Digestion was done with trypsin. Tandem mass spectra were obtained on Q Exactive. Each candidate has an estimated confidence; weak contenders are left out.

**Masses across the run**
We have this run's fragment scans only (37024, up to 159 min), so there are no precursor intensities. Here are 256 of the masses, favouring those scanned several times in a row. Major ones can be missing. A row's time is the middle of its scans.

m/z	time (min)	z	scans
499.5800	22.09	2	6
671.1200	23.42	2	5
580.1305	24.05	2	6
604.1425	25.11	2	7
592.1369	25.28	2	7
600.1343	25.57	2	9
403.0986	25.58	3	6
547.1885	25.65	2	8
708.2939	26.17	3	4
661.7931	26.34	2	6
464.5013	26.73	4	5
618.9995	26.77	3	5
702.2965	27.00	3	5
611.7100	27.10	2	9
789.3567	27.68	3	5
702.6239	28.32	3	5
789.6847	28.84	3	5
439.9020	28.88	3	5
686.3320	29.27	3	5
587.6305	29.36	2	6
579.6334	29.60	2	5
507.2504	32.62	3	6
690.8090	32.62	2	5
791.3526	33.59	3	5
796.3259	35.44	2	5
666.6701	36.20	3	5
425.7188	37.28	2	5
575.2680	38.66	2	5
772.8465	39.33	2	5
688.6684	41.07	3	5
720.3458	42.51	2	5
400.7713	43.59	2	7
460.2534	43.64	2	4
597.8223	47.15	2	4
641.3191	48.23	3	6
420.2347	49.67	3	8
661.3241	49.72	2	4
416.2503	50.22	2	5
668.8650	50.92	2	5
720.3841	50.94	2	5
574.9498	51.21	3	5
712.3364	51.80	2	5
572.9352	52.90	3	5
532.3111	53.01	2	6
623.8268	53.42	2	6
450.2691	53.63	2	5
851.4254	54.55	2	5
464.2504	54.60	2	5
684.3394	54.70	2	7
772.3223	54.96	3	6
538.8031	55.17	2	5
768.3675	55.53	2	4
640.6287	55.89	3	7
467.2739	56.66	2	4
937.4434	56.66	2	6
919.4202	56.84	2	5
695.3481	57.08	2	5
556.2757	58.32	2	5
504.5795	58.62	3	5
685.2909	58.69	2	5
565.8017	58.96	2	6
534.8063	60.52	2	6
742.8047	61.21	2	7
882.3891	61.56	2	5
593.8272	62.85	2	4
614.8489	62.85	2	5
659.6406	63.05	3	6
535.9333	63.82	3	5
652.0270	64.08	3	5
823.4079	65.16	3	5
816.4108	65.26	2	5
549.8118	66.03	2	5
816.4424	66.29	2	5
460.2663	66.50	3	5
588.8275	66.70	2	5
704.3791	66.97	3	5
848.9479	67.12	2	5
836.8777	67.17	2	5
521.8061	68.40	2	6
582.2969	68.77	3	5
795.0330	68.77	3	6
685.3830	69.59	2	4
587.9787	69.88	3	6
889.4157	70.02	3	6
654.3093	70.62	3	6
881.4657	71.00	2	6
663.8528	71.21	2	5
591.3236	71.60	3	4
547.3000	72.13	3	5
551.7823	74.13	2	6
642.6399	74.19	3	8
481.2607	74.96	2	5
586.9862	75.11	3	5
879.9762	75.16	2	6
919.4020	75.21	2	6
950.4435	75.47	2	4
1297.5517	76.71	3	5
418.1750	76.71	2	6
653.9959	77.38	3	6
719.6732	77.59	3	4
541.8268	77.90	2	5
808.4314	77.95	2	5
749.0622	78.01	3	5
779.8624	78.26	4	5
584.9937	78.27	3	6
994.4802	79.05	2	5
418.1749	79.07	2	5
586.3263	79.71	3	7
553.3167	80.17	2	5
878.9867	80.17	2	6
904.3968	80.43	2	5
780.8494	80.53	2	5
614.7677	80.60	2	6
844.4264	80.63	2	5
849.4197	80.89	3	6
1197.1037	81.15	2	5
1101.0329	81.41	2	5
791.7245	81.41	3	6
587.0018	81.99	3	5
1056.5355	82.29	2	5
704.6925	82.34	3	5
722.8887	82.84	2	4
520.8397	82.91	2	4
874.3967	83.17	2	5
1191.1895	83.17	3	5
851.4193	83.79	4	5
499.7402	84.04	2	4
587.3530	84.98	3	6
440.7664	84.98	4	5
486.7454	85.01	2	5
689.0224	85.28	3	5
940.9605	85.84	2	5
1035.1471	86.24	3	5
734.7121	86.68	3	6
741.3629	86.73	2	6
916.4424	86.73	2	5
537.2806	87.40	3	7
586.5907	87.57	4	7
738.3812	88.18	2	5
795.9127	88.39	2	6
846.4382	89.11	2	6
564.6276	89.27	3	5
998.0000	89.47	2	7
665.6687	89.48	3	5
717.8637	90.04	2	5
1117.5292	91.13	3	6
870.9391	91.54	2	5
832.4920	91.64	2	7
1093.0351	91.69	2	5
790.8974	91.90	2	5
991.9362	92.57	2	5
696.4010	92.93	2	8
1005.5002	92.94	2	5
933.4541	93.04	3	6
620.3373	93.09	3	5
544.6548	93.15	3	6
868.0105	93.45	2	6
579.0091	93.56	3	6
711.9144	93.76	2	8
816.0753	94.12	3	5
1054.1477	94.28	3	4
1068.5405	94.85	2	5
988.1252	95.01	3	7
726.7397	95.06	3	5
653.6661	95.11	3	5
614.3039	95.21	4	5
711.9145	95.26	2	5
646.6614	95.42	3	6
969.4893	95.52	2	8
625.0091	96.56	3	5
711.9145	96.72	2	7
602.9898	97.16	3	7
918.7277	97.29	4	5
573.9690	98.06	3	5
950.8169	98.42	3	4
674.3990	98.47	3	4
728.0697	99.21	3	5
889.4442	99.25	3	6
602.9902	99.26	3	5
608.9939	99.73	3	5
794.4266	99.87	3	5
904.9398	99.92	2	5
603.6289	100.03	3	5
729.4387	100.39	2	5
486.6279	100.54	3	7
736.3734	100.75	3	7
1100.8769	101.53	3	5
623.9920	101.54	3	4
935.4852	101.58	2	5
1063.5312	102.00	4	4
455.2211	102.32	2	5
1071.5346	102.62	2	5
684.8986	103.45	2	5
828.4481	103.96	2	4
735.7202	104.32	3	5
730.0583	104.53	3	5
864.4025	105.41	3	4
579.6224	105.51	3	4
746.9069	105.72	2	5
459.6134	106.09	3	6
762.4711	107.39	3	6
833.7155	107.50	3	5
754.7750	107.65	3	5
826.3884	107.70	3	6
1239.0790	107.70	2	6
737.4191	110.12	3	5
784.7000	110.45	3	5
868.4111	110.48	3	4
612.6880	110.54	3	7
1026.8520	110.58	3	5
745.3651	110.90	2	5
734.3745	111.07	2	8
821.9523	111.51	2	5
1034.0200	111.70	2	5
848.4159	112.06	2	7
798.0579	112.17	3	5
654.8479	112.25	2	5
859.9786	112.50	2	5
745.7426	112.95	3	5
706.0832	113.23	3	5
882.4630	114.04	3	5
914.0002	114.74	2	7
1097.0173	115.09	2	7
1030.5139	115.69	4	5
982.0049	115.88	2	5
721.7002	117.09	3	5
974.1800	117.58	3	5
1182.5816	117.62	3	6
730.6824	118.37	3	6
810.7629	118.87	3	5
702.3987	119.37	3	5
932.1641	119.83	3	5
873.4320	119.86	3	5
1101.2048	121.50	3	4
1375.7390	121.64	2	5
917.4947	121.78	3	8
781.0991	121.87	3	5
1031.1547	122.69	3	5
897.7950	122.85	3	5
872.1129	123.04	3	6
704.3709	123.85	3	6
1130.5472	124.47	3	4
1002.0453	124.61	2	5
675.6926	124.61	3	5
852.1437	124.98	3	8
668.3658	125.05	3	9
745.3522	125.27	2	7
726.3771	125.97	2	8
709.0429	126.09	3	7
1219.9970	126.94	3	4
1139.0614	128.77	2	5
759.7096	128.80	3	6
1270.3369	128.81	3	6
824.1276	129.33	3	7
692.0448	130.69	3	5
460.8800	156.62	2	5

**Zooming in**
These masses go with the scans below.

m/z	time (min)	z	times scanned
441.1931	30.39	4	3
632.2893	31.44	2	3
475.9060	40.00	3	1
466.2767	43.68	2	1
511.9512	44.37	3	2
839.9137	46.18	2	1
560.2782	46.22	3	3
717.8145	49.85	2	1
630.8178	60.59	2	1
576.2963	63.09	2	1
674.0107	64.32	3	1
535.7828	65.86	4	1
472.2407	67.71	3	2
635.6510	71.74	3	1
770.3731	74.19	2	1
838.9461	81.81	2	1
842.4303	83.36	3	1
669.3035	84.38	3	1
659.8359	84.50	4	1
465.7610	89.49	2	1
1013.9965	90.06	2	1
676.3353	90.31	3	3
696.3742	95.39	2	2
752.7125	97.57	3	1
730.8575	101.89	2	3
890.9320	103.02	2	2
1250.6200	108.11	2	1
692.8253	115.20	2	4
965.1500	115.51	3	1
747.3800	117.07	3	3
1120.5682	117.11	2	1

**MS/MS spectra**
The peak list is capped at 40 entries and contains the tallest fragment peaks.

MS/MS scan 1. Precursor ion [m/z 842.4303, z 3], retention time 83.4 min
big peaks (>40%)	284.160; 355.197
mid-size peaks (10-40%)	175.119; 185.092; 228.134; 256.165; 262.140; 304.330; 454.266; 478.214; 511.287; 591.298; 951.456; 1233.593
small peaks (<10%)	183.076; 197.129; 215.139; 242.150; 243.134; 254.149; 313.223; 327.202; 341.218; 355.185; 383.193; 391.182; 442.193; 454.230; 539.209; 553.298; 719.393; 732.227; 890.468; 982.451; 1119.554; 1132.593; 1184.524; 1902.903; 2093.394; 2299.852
Peak identities:
185.092  b2
228.134  internal NL
242.150  internal AVA
256.165  a3
262.140  y2
284.160  b3
327.202  a4
341.218  internal AVAV
355.197  b4
391.182  y3
442.193  internal PSEQ
454.266  b5
478.214  y4
511.287  b6
591.298  y5
719.393  y6
951.456  y17(2+)
1119.554  y10
1233.593  y11
Ranked matches:
1. (+42.01)-AAVAVGLPSEQNLNGEVDKLSEDK [99%]

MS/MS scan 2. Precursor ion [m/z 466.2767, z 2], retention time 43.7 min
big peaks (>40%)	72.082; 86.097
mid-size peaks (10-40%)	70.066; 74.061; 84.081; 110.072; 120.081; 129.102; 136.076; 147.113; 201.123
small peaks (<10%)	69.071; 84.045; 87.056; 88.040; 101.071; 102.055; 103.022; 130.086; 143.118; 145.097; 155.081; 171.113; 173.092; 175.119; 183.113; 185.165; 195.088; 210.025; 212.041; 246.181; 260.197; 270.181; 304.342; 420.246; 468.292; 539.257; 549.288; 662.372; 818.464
Peak identities:
72.082  imm(V)
84.045  imm(E-H2O)
84.081  imm(K-NH3)
86.097  imm(L/I)
102.055  imm(E)
129.102  y1-H2O
130.086  y1-NH3
143.118  a2
147.113  y1
171.113  b2
246.181  y2
270.181  b3
420.246  y4
549.288  y5
662.372  y6
818.464  y8
Ranked matches:
1. IGVIESSVK [99%]

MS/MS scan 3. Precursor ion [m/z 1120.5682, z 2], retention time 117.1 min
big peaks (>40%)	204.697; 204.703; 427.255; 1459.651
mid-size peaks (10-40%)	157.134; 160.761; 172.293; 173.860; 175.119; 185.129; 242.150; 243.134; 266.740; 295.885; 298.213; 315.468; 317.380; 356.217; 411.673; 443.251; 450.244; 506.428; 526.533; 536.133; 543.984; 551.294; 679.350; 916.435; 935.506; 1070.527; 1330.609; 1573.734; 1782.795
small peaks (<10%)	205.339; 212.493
Peak identities:
157.134  a2
175.119  y1
185.129  b2
298.213  b3
356.217  internal LLE
427.255  b4
450.244  y3
551.294  y4
679.350  y5
1070.527  y8
1330.609  y10
1459.651  y11
Ranked matches:
1. ALLELQLEMEDLYQTFQR [99%]

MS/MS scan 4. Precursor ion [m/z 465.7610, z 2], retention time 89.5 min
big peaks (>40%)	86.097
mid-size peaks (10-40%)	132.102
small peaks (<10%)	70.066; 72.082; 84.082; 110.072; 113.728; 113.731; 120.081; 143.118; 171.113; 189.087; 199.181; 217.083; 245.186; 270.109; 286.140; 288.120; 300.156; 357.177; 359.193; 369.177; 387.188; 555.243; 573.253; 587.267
Peak identities:
72.082  imm(V)
86.097  imm(L/I)
132.102  y1
143.118  internal AV-CO
171.113  internal AV
189.087  a2
217.083  b2
245.186  y2
270.109  b3-H2O
286.140  internal VAD
288.120  b3
300.156  internal EAV
357.177  internal AVAD
359.193  a4
369.177  b4-H2O
387.188  b4
555.243  b6-H2O
573.253  b6
Ranked matches:
1. SEAVADLLL [99%]

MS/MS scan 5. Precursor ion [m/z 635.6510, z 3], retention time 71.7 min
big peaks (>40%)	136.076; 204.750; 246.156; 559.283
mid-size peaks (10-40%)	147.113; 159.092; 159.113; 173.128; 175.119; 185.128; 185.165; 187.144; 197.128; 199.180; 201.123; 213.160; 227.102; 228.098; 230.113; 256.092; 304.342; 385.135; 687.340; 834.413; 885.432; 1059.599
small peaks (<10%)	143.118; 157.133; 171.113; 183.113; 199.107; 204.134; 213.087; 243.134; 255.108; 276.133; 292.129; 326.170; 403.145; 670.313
Peak identities:
175.119  y1
246.156  y2
256.092  b3-H2O
385.135  b4-H2O
403.145  b4
559.283  y5
670.313  y6-NH3
687.340  y6
834.413  y7
Ranked matches:
1. DGTEIAIAATQFQPTDAR [90%]

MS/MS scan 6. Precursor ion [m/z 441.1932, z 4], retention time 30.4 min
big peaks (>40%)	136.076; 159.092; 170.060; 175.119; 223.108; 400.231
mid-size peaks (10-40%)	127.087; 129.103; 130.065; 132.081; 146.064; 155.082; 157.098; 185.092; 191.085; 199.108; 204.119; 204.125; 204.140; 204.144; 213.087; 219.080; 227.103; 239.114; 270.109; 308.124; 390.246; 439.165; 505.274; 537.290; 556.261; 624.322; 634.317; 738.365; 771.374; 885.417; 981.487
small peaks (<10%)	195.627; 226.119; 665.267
Peak identities:
136.076  imm(Y)
175.119  y1
191.085  a2
195.627  y3(2+)
219.080  b2
270.109  internal GPD
308.124  internal SYG
390.246  y3
439.165  b4
505.274  y4
556.261  y9(2+)
634.317  y5
771.374  y6
885.417  y7
Ranked matches:
1. MSYGPDPENHEDSKR [99%]

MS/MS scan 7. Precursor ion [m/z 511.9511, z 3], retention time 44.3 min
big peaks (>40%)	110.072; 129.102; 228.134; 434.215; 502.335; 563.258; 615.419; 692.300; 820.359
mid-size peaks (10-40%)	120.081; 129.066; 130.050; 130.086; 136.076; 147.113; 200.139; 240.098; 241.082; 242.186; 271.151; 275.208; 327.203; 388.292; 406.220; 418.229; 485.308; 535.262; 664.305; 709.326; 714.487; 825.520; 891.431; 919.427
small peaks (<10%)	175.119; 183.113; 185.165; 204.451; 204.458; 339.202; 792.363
Peak identities:
129.102  y1-H2O
130.086  y1-NH3
136.076  imm(Y)
147.113  y1
200.139  internal QV-CO
228.134  internal QV
242.186  internal LK
271.151  b2
275.208  y2
327.203  internal VIN
388.292  y3
406.220  a3
434.215  b3
485.308  y4-NH3
502.335  y4
535.262  a4
563.258  b4
615.419  y5
664.305  a5
692.300  b5
714.487  y6
792.363  a6
820.359  b6
825.520  y7-NH3
891.431  a7
919.427  b7
Ranked matches:
1. RNYEEQVINLKK [99%]

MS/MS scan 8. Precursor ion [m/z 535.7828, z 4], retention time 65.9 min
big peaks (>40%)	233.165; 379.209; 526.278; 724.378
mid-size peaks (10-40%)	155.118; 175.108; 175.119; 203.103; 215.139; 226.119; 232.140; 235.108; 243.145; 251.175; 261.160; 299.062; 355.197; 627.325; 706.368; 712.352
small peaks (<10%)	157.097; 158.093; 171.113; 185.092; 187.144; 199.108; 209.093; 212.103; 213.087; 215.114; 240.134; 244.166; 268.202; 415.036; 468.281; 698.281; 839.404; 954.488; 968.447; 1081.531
Peak identities:
158.093  y1-NH3
171.113  internal PT-CO
175.108  internal TT-CO
175.119  y1
185.092  internal DP-CO
187.144  internal LT-CO
199.108  internal PT
203.103  internal TT
213.087  internal DP
215.114  y2-NH3
215.139  internal LT
232.140  y2
233.165  a2
243.145  internal NK
261.160  b2
355.197  internal KPE
379.209  y3
468.281  internal PEKL
526.278  y4
627.325  y5
706.368  y6-H2O
712.352  internal PEKLED
724.378  y6
839.404  y7
968.447  y8
1081.531  y9
Ranked matches:
1. FLTTNKPEKLEDPTFFGR [99%]

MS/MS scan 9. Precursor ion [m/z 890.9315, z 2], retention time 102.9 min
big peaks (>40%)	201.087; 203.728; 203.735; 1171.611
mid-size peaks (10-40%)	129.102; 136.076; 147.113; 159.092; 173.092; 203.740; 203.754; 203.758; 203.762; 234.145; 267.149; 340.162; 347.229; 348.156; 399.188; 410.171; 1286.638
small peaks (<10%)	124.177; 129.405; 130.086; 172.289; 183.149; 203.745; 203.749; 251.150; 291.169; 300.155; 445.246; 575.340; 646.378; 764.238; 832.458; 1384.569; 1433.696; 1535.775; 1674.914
Peak identities:
129.102  y1-H2O
130.086  y1-NH3
147.113  y1
159.092  imm(W)
173.092  a2
201.087  b2
234.145  y2
300.155  internal ADI
340.162  internal PNQ
347.229  y3
348.156  b3
410.171  internal FFD
575.340  y5
646.378  y6
832.458  y7
1171.611  y10
1286.638  y11
1433.696  y12
Ranked matches:
1. AEFFDPNQWADILSK [99%]

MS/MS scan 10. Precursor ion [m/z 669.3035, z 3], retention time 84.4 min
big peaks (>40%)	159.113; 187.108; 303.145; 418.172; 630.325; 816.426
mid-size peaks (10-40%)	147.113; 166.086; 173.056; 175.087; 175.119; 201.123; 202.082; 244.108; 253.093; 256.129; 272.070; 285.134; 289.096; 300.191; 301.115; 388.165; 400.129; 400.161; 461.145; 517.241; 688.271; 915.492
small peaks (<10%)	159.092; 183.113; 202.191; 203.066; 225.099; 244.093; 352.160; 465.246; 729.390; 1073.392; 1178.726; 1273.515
Peak identities:
159.113  internal SV-CO
166.086  y1
173.056  b2
187.108  internal SV
202.082  internal SN
203.066  internal DS
225.099  internal DH-CO
244.093  internal DQ
253.093  internal DH
285.134  y2-H2O
289.096  internal QC(+57.02)
300.191  internal SVL
301.115  b3
303.145  y2
352.160  internal VDH
388.165  internal C(+57.02)QV
400.161  y3-H2O
418.172  y3
461.145  b4
465.246  internal LVDH
517.241  y4
630.325  y5
688.271  b6
729.390  y6
816.426  y7
915.492  y8
1073.392  b10-H2O
Ranked matches:
1. GDQC(+57.02)QVDSNSVSVLVDHF [99%]

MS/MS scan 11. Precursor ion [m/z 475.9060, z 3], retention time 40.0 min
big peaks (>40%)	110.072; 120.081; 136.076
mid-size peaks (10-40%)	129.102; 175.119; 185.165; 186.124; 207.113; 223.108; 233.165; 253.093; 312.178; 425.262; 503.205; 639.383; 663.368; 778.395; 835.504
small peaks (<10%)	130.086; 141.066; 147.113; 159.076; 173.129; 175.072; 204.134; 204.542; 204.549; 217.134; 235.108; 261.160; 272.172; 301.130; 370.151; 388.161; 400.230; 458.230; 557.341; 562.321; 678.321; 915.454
Peak identities:
110.072  imm(H)
120.081  imm(F)
136.076  imm(Y)
175.119  y1
207.113  internal FS-CO
233.165  a2
235.108  internal FS
253.093  internal HD
261.160  b2
301.130  internal YH
312.178  y2
370.151  internal SYH-H2O
388.161  internal SYH
425.262  y3
458.230  y7(2+)
562.321  y4
663.368  y5
778.395  y6
915.454  y7
Ranked matches:
1. LFSYHDTHLHR [99%]

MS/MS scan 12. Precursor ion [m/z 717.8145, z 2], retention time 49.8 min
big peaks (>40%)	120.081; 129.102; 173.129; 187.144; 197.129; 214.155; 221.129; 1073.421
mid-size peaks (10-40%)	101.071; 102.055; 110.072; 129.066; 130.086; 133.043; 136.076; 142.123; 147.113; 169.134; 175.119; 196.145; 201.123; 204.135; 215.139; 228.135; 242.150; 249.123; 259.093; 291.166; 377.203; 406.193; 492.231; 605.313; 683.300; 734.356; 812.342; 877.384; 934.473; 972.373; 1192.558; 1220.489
Peak identities:
102.055  imm(E)
120.081  imm(F)
129.102  y1-H2O
130.086  y1-NH3
133.043  imm(C(cam))
136.076  imm(Y)
147.113  y1
187.144  a2
197.129  b2-H2O
204.135  y2
215.139  b2
221.129  internal TF-CO
249.123  internal TF
291.166  y3
406.193  y4
683.300  y6
812.342  y7
972.373  y8
1073.421  y9
1220.489  y10
Ranked matches:
1. ITFTC(+57.02)ENYDSGK [99%]

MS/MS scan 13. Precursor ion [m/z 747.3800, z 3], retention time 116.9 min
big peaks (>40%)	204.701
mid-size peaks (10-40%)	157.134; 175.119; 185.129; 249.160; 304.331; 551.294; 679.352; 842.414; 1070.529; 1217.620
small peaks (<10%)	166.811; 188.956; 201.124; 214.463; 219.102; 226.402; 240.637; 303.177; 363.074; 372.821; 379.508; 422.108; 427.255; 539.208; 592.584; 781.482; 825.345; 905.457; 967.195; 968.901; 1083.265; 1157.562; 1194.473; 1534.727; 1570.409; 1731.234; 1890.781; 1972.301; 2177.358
Same neutral mass as scan 3, at another charge and at about the same time. Recurring here: that scan's b2, b4, y1, y4, y5 and y8.
Peak identities:
157.134  a2
175.119  y1
185.129  b2
303.177  y2
427.255  b4
551.294  y4
679.352  y5
781.482  b7
842.414  y6
1070.529  y8
Ranked matches:
1. ALLELQLEMEDLYQTFQR [99%]

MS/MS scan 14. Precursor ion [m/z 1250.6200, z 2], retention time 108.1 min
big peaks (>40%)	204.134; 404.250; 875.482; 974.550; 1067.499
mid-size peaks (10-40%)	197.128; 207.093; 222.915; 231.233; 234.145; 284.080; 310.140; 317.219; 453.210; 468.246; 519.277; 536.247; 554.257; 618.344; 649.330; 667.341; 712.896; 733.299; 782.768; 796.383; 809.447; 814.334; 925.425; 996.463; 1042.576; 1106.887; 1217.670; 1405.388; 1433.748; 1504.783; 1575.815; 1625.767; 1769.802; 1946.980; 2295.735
Peak identities:
204.134  y2
317.219  y3
404.250  y4
453.210  b4
519.277  y5
536.247  b5-H2O
554.257  b5
618.344  y6
649.330  b6-H2O
667.341  b6
796.383  b7
875.482  y9
925.425  b8
974.550  y10
996.463  b9
1067.499  b10
1217.670  y13
1433.748  y15
1504.783  y16
1575.815  y17
1625.767  b16
1769.802  b18
1946.980  y20
Ranked matches:
1. DLSHTLEEAASESGVVSGLVDSIGK [99%]

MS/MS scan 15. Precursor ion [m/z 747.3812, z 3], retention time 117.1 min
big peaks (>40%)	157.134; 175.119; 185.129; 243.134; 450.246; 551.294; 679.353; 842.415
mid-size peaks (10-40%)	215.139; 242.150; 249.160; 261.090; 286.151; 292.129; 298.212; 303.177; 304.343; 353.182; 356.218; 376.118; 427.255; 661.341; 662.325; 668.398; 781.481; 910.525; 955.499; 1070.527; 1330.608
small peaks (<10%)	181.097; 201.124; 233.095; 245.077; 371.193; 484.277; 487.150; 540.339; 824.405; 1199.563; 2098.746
Same neutral mass as scan 3, in a different charge state and at about the same time. The peaks in common include scan 3's b3, b4, y1, y3, y4, y5, y8 and y10.
Peak identities:
157.134  a2
175.119  y1
185.129  b2
215.139  internal LE-CO
233.095  internal EM-CO
242.150  internal LQ
243.134  internal LE
245.077  internal ED
261.090  internal EM
286.151  y2-NH3
292.129  internal YQ
298.212  b3
303.177  y2
353.182  internal ELQ-H2O
356.218  internal LLE
371.193  internal ELQ
376.118  internal MED
427.255  b4
450.246  y3
484.277  internal LELQ
540.339  b5
551.294  y4
661.341  y5-H2O
662.325  y5-NH3
668.398  b6
679.353  y5
781.481  b7
824.405  y6-H2O
842.415  y6
910.525  b8
955.499  y7
1070.527  y8
1199.563  y9
1330.608  y10
Ranked matches:
1. ALLELQLEMEDLYQTFQR [99%]

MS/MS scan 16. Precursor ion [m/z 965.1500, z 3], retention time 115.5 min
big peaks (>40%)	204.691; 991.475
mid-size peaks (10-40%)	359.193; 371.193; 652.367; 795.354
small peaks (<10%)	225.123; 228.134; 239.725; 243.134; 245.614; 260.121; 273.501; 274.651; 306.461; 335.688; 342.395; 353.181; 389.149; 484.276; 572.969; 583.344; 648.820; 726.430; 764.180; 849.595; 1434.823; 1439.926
Peak identities:
225.123  b2-H2O
243.134  b2
353.181  b3-H2O
359.193  y3
371.193  b3
389.149  internal LC(+57.02)D
484.276  b4
583.344  b5
652.367  b6-H2O
795.354  y7
991.475  y9
Ranked matches:
1. ELQLVSVGGMTTALC(+57.02)DLLPVYDGTPDK via the M+1 peak [90%]

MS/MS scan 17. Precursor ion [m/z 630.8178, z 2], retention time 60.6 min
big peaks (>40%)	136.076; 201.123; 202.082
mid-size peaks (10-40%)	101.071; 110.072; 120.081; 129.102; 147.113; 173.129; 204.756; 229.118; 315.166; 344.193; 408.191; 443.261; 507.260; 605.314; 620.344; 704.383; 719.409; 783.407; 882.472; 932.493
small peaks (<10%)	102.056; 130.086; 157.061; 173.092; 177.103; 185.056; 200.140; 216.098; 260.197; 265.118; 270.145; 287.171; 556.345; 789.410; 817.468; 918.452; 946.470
Peak identities:
129.102  y1-H2O
130.086  y1-NH3
136.076  imm(Y)
147.113  y1
185.056  b2-NH3
202.082  b2
287.171  a3
315.166  b3
344.193  y4-CH4SO
408.191  y4
443.261  y5-CH4SO
507.260  y5
556.345  y6-CH4SO
620.344  y6
719.409  y7-CH4SO
783.407  y7
882.472  y8-CH4SO
946.470  y8
Ranked matches:
1. SNIYYIVGM(+15.99)GK [99%]

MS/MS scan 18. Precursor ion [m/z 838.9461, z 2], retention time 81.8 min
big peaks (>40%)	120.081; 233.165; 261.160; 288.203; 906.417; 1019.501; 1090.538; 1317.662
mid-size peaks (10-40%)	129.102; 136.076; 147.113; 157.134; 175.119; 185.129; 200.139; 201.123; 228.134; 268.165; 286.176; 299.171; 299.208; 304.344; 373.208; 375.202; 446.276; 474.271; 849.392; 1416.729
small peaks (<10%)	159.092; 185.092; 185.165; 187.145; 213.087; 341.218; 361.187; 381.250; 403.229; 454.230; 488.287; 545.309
Peak identities:
120.081  imm(F)
157.134  internal IA-CO
175.119  y1
185.129  internal IA
228.134  internal GGI
233.165  a2
261.160  b2
288.203  y2
299.171  internal GGIA
361.187  internal FVGG
373.208  internal IGTT
403.229  y3
446.276  a5
474.271  b5
849.392  y7
906.417  y8
1019.501  y9
1090.538  y10
1317.662  y13
1416.729  y14
Ranked matches:
1. IFVGGIAIGTTEDDLR [99%]

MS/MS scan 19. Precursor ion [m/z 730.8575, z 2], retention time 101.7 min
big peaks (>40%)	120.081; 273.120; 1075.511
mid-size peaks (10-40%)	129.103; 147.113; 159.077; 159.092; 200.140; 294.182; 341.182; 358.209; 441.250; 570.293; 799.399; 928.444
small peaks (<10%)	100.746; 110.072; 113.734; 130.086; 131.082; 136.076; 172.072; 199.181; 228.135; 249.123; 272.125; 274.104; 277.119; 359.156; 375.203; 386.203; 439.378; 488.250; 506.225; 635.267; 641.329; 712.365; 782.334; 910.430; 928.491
Peak identities:
120.081  imm(F)
129.103  y1-H2O
130.086  y1-NH3
131.082  a2
147.113  y1
159.077  b2
172.072  internal GN
200.140  internal NI-CO
228.135  internal NI
249.123  internal FE-CO
272.125  internal AAE
273.120  b3
277.119  internal FE
294.182  y2
358.209  a4
359.156  internal ESAA
375.203  internal NIF
386.203  b4
441.250  y3
570.293  y4
641.329  y5
712.365  y6
799.399  y7
910.430  y8-H2O
928.444  y8
1075.511  y9
Ranked matches:
1. TGNIFESAAEFFK [99%]

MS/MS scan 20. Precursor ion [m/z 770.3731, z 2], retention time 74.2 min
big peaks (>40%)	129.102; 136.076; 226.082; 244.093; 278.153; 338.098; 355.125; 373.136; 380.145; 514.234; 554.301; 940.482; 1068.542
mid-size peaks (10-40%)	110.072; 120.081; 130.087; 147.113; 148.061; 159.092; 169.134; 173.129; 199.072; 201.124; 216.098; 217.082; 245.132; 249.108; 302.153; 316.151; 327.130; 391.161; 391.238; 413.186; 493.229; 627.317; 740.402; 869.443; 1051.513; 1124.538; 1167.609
Peak identities:
129.102  y1-H2O
130.087  y1-NH3
136.076  imm(Y)
147.113  y1
216.098  a2
226.082  b2-H2O
244.093  b2
355.125  b3-H2O
373.136  b3
413.186  y3
514.234  y4
627.317  y5
740.402  y6
869.443  y7
940.482  y8
1051.513  y9-NH3
1068.542  y9
1167.609  y10
Ranked matches:
1. ENEVQAELLTCYK [99%]

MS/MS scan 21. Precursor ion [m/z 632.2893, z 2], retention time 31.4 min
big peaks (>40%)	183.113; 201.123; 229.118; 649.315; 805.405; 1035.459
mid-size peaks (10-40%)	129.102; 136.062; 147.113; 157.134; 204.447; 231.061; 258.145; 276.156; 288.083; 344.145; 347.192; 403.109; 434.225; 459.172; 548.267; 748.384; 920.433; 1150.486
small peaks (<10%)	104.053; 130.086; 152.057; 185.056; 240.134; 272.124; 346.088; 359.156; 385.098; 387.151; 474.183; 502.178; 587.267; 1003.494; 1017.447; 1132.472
Peak identities:
129.102  y1-H2O
130.086  y1-NH3
147.113  y1
201.123  a2
229.118  b2
231.061  internal DD
258.145  y2-H2O
272.124  internal DGV
276.156  y2
288.083  internal DDG
344.145  b3
346.088  internal DDD
347.192  y3
387.151  internal DDGV
403.109  internal DDDG
434.225  y4
459.172  b4
548.267  y5
649.315  y6
748.384  y7
805.405  y8
920.433  y9
1017.447  y10-H2O
1035.459  y10
1132.472  y11-H2O
1150.486  y11
Ranked matches:
1. LDDDGVTNSAEK [99%]

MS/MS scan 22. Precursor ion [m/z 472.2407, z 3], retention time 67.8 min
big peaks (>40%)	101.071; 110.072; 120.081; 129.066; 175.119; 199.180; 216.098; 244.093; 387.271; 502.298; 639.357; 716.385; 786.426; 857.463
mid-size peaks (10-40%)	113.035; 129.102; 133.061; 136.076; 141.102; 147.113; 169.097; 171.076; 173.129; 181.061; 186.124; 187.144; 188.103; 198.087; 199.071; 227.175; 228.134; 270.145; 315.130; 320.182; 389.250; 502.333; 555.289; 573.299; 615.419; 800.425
Peak identities:
101.071  imm(Q)
110.072  imm(H)
120.081  imm(F)
175.119  y1
188.103  a2
198.087  b2-H2O
199.071  b2-NH3
216.098  b2
244.093  internal DQ
315.130  internal DQA
320.182  y5(2+)
387.271  y3
502.298  y4
639.357  y5
786.426  y6
857.463  y7
Ranked matches:
1. TNVDQAFHDLVR [99%]

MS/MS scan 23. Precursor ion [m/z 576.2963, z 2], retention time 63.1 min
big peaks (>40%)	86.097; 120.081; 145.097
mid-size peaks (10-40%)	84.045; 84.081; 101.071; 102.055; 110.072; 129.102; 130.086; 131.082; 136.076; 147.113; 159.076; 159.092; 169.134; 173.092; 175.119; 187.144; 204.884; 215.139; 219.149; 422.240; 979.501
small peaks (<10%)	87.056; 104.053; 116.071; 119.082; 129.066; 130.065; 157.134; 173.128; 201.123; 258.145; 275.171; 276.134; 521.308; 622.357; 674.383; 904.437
Peak identities:
84.045  imm(Q-NH3)
84.081  imm(K-NH3)
101.071  imm(Q)
120.081  imm(F)
129.066  internal AG
129.102  y1-H2O
130.086  y1-NH3
145.097  a2
147.113  y1
159.092  imm(W)
173.092  b2
173.128  internal TV-CO
201.123  internal TV
258.145  y2-NH3
275.171  y2
276.134  internal FQ
422.240  y3
521.308  y4
622.357  y5
979.501  y9
Ranked matches:
1. TAGGGWTVFQK [99%]

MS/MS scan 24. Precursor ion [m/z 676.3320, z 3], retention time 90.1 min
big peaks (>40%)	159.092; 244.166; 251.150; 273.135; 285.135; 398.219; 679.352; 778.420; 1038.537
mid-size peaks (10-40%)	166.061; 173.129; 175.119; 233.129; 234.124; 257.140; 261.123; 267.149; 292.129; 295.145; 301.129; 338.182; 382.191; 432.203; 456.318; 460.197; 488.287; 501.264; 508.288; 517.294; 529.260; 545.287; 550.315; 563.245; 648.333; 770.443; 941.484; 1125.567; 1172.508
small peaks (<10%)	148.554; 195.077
Peak identities:
159.092  imm(W)
175.119  y1
273.135  a2
301.129  b2
338.182  y2
679.352  y5
778.420  y6
941.484  y7
1038.537  y8
1125.567  y9
Ranked matches:
1. NWMNSIGVSPYVNNLYR [99%]

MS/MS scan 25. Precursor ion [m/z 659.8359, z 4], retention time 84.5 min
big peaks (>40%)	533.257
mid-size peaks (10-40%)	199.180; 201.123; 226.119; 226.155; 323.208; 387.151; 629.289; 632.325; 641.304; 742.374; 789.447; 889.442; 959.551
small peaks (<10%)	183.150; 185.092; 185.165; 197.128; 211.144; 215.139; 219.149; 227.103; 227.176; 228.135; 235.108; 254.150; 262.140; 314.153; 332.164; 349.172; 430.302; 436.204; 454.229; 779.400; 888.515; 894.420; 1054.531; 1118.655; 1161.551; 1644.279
Peak identities:
185.092  internal PS
197.128  internal PV
201.123  internal LS
226.155  internal KP
254.150  internal PVG
262.140  y2
349.172  y3
387.151  internal PSSD
436.204  y4
533.257  y5
629.289  b5
632.325  y6
742.374  b6
779.400  y7
889.442  b7
894.420  y8
1161.551  b10
Ranked matches:
1. ERLDDLFTGNKPVGLSDFVPSSDK [90%]

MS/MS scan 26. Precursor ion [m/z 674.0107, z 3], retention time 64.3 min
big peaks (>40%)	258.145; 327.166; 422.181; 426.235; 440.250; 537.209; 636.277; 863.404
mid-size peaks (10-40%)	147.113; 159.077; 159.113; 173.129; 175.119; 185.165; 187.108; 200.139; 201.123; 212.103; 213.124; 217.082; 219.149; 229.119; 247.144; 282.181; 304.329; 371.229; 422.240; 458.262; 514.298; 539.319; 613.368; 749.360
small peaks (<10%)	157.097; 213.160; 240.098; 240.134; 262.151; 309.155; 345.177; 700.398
Peak identities:
175.119  y1
213.124  b2-NH3
262.151  y2
422.181  y3
514.298  b5
537.209  y4
613.368  b6
636.277  y5
700.398  b7
749.360  y6
863.404  y7
Ranked matches:
1. KTGNLVSLSEQNLVDC(+57.02)SR [99%]

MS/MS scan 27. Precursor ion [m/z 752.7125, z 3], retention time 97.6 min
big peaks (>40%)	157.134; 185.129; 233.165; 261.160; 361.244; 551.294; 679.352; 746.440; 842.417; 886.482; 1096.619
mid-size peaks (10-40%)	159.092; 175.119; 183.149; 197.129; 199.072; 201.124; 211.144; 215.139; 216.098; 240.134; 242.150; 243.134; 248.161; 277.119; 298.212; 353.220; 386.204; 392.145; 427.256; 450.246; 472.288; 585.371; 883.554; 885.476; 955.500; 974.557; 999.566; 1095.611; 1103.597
Against scan 3, this peptide measures about 15.99 Da heavier. The peaks in common include that scan's b2, b3, b4, y1, y3, y4 and y5.
Peak identities:
157.134  a2
175.119  y1
185.129  b2
298.212  b3
427.256  b4
450.246  y3
551.294  y4
679.352  y5
842.417  y6
955.500  y7
Ranked matches:
1. ALLELQLEM(+15.99)EDLYQTFQR [99%]

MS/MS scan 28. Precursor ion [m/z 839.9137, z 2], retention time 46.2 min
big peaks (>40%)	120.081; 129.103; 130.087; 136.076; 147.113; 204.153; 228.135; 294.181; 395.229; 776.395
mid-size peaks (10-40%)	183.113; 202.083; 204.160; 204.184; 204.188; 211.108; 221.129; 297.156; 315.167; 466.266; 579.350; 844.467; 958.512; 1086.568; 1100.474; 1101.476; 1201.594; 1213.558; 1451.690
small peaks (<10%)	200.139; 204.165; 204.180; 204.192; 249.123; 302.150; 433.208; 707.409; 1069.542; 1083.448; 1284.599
Peak identities:
120.081  imm(F)
129.103  y1-H2O
130.087  y1-NH3
136.076  imm(Y)
147.113  y1
200.139  a2
202.083  internal NS
211.108  b2-NH3
221.129  internal TF-CO
228.135  b2
249.123  internal TF
294.181  y2
297.156  b3-H2O
315.167  b3
395.229  y3
466.266  y4
579.350  y5
707.409  y6
844.467  y7
958.512  y8
1069.542  y9-NH3
1083.448  b9-NH3
1086.568  y9
1100.474  b9
1101.476  b9 13C
1201.594  y10
1213.558  b10
1284.599  b11
1451.690  y12
Ranked matches:
1. INSYDQNHQIATFK [99%]

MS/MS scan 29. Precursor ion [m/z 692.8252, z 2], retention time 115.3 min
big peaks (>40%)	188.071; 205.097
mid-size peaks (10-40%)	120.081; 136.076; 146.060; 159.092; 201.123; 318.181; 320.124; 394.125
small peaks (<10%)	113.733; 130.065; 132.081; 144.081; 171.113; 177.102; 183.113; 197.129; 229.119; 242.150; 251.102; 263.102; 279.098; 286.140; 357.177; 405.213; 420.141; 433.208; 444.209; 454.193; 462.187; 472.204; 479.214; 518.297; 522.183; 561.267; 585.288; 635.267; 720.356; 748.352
Peak identities:
120.081  imm(F)
136.076  imm(Y)
159.092  imm(W)
205.097  y1
242.150  internal IGA
251.102  a2
279.098  b2
286.140  internal DIG
318.181  y2
320.124  internal GFD
357.177  internal DIGA
394.125  b3
433.208  y3
635.267  b6
720.356  a7
748.352  b7
Ranked matches:
1. YDDIGALGFDLW [99%]

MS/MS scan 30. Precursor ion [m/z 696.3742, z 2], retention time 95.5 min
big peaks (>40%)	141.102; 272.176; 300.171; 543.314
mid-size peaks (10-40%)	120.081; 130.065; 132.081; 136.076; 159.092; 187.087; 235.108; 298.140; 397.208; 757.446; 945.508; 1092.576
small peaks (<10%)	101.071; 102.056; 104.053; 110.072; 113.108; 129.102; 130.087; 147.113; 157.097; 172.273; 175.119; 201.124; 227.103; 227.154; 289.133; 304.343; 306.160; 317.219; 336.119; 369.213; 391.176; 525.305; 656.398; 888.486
Peak identities:
102.056  imm(E)
104.053  imm(M)
120.081  imm(F)
129.102  y1-H2O
130.087  y1-NH3
147.113  y1
159.092  imm(W)
227.103  internal PE
272.176  a2
298.140  internal PEA
300.171  b2
317.219  y3
391.176  internal WFG
397.208  internal PEAV
525.305  y5-H2O
543.314  y5
656.398  y6
757.446  y7
888.486  y8
945.508  y9
1092.576  y10
Ranked matches:
1. LWFGMTLPEAVK [99%]

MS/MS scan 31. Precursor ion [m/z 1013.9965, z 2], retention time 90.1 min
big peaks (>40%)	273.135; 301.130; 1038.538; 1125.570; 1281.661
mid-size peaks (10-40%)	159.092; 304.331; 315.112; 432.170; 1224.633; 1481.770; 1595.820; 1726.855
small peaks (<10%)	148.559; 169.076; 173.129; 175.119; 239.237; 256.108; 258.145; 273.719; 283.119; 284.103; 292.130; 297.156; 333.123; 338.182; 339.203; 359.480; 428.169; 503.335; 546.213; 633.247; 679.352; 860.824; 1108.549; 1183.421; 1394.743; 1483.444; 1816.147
Same neutral mass as scan 24, in a different charge state and at about the same time. Recurring here: scan 24's b2, y1, y2, y5, y8 and y9.
Peak identities:
159.092  imm(W)
175.119  y1
258.145  internal SIG
273.135  a2
283.119  b2-H2O
284.103  b2-NH3
301.130  b2
315.112  internal MNS-H2O
333.123  internal MNS
338.182  y2
432.170  b3
546.213  b4
633.247  b5
679.352  y5
1038.538  y8
1108.549  y9-NH3
1125.570  y9
1224.633  y10
1281.661  y11
1394.743  y12
1481.770  y13
1595.820  y14
1726.855  y15
Ranked matches:
1. NWMNSIGVSPYVNNLYR [99%]

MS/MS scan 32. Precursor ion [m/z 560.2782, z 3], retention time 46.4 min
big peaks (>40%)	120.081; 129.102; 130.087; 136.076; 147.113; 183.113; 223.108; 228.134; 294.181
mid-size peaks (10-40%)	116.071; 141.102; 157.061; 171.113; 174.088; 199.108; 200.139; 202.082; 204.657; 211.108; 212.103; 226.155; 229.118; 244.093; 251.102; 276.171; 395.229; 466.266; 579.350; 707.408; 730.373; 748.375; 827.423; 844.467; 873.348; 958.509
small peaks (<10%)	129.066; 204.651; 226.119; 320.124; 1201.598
Same neutral mass as scan 28, in a different charge state and at about the same time. Shared peaks include scan 28's y2, y3, y4, y5, y6, y7, y8 and y10.
Peak identities:
120.081  imm(F)
129.102  y1-H2O
130.087  y1-NH3
136.076  imm(Y)
147.113  y1
174.088  internal NS-CO
200.139  a2
202.082  internal NS
211.108  b2-NH3
223.108  internal SY-CO
228.134  b2
244.093  internal DQ
251.102  internal SY
276.171  y2-H2O
294.181  y2
395.229  y3
466.266  y4
579.350  y5
707.408  y6
844.467  y7
958.509  y8
1201.598  y10
Ranked matches:
1. INSYDQNHQIATFK [99%]

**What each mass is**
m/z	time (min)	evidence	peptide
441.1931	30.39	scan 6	MSYGPDPENHEDSKR
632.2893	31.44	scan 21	LDDDGVTNSAEK
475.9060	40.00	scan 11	LFSYHDTHLHR
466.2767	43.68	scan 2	IGVIESSVK
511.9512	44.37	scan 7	RNYEEQVINLKK
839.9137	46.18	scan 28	INSYDQNHQIATFK
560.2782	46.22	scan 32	INSYDQNHQIATFK
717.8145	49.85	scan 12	ITFTC(+57.02)ENYDSGK
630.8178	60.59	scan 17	SNIYYIVGM(+15.99)GK
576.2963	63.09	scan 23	TAGGGWTVFQK
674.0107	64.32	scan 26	KTGNLVSLSEQNLVDC(+57.02)SR
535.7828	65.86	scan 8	FLTTNKPEKLEDPTFFGR
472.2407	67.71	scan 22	TNVDQAFHDLVR
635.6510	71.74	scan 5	DGTEIAIAATQFQPTDAR
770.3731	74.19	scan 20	ENEVQAELLTCYK
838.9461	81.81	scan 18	IFVGGIAIGTTEDDLR
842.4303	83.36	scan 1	(+42.01)-AAVAVGLPSEQNLNGEVDKLSEDK
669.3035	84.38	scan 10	GDQC(+57.02)QVDSNSVSVLVDHF
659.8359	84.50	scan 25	ERLDDLFTGNKPVGLSDFVPSSDK
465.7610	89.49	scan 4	SEAVADLLL
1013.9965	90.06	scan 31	NWMNSIGVSPYVNNLYR
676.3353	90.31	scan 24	NWMNSIGVSPYVNNLYR
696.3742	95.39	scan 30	LWFGMTLPEAVK
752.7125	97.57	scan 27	ALLELQLEM(+15.99)EDLYQTFQR
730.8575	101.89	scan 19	TGNIFESAAEFFK
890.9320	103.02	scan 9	AEFFDPNQWADILSK
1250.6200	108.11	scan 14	DLSHTLEEAASESGVVSGLVDSIGK
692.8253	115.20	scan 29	YDDIGALGFDLW
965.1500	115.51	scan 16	ELQLVSVGGMTTALC(+57.02)DLLPVYDGTPDK via the M+1 peak
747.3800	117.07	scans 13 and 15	ALLELQLEMEDLYQTFQR
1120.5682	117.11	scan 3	ALLELQLEMEDLYQTFQR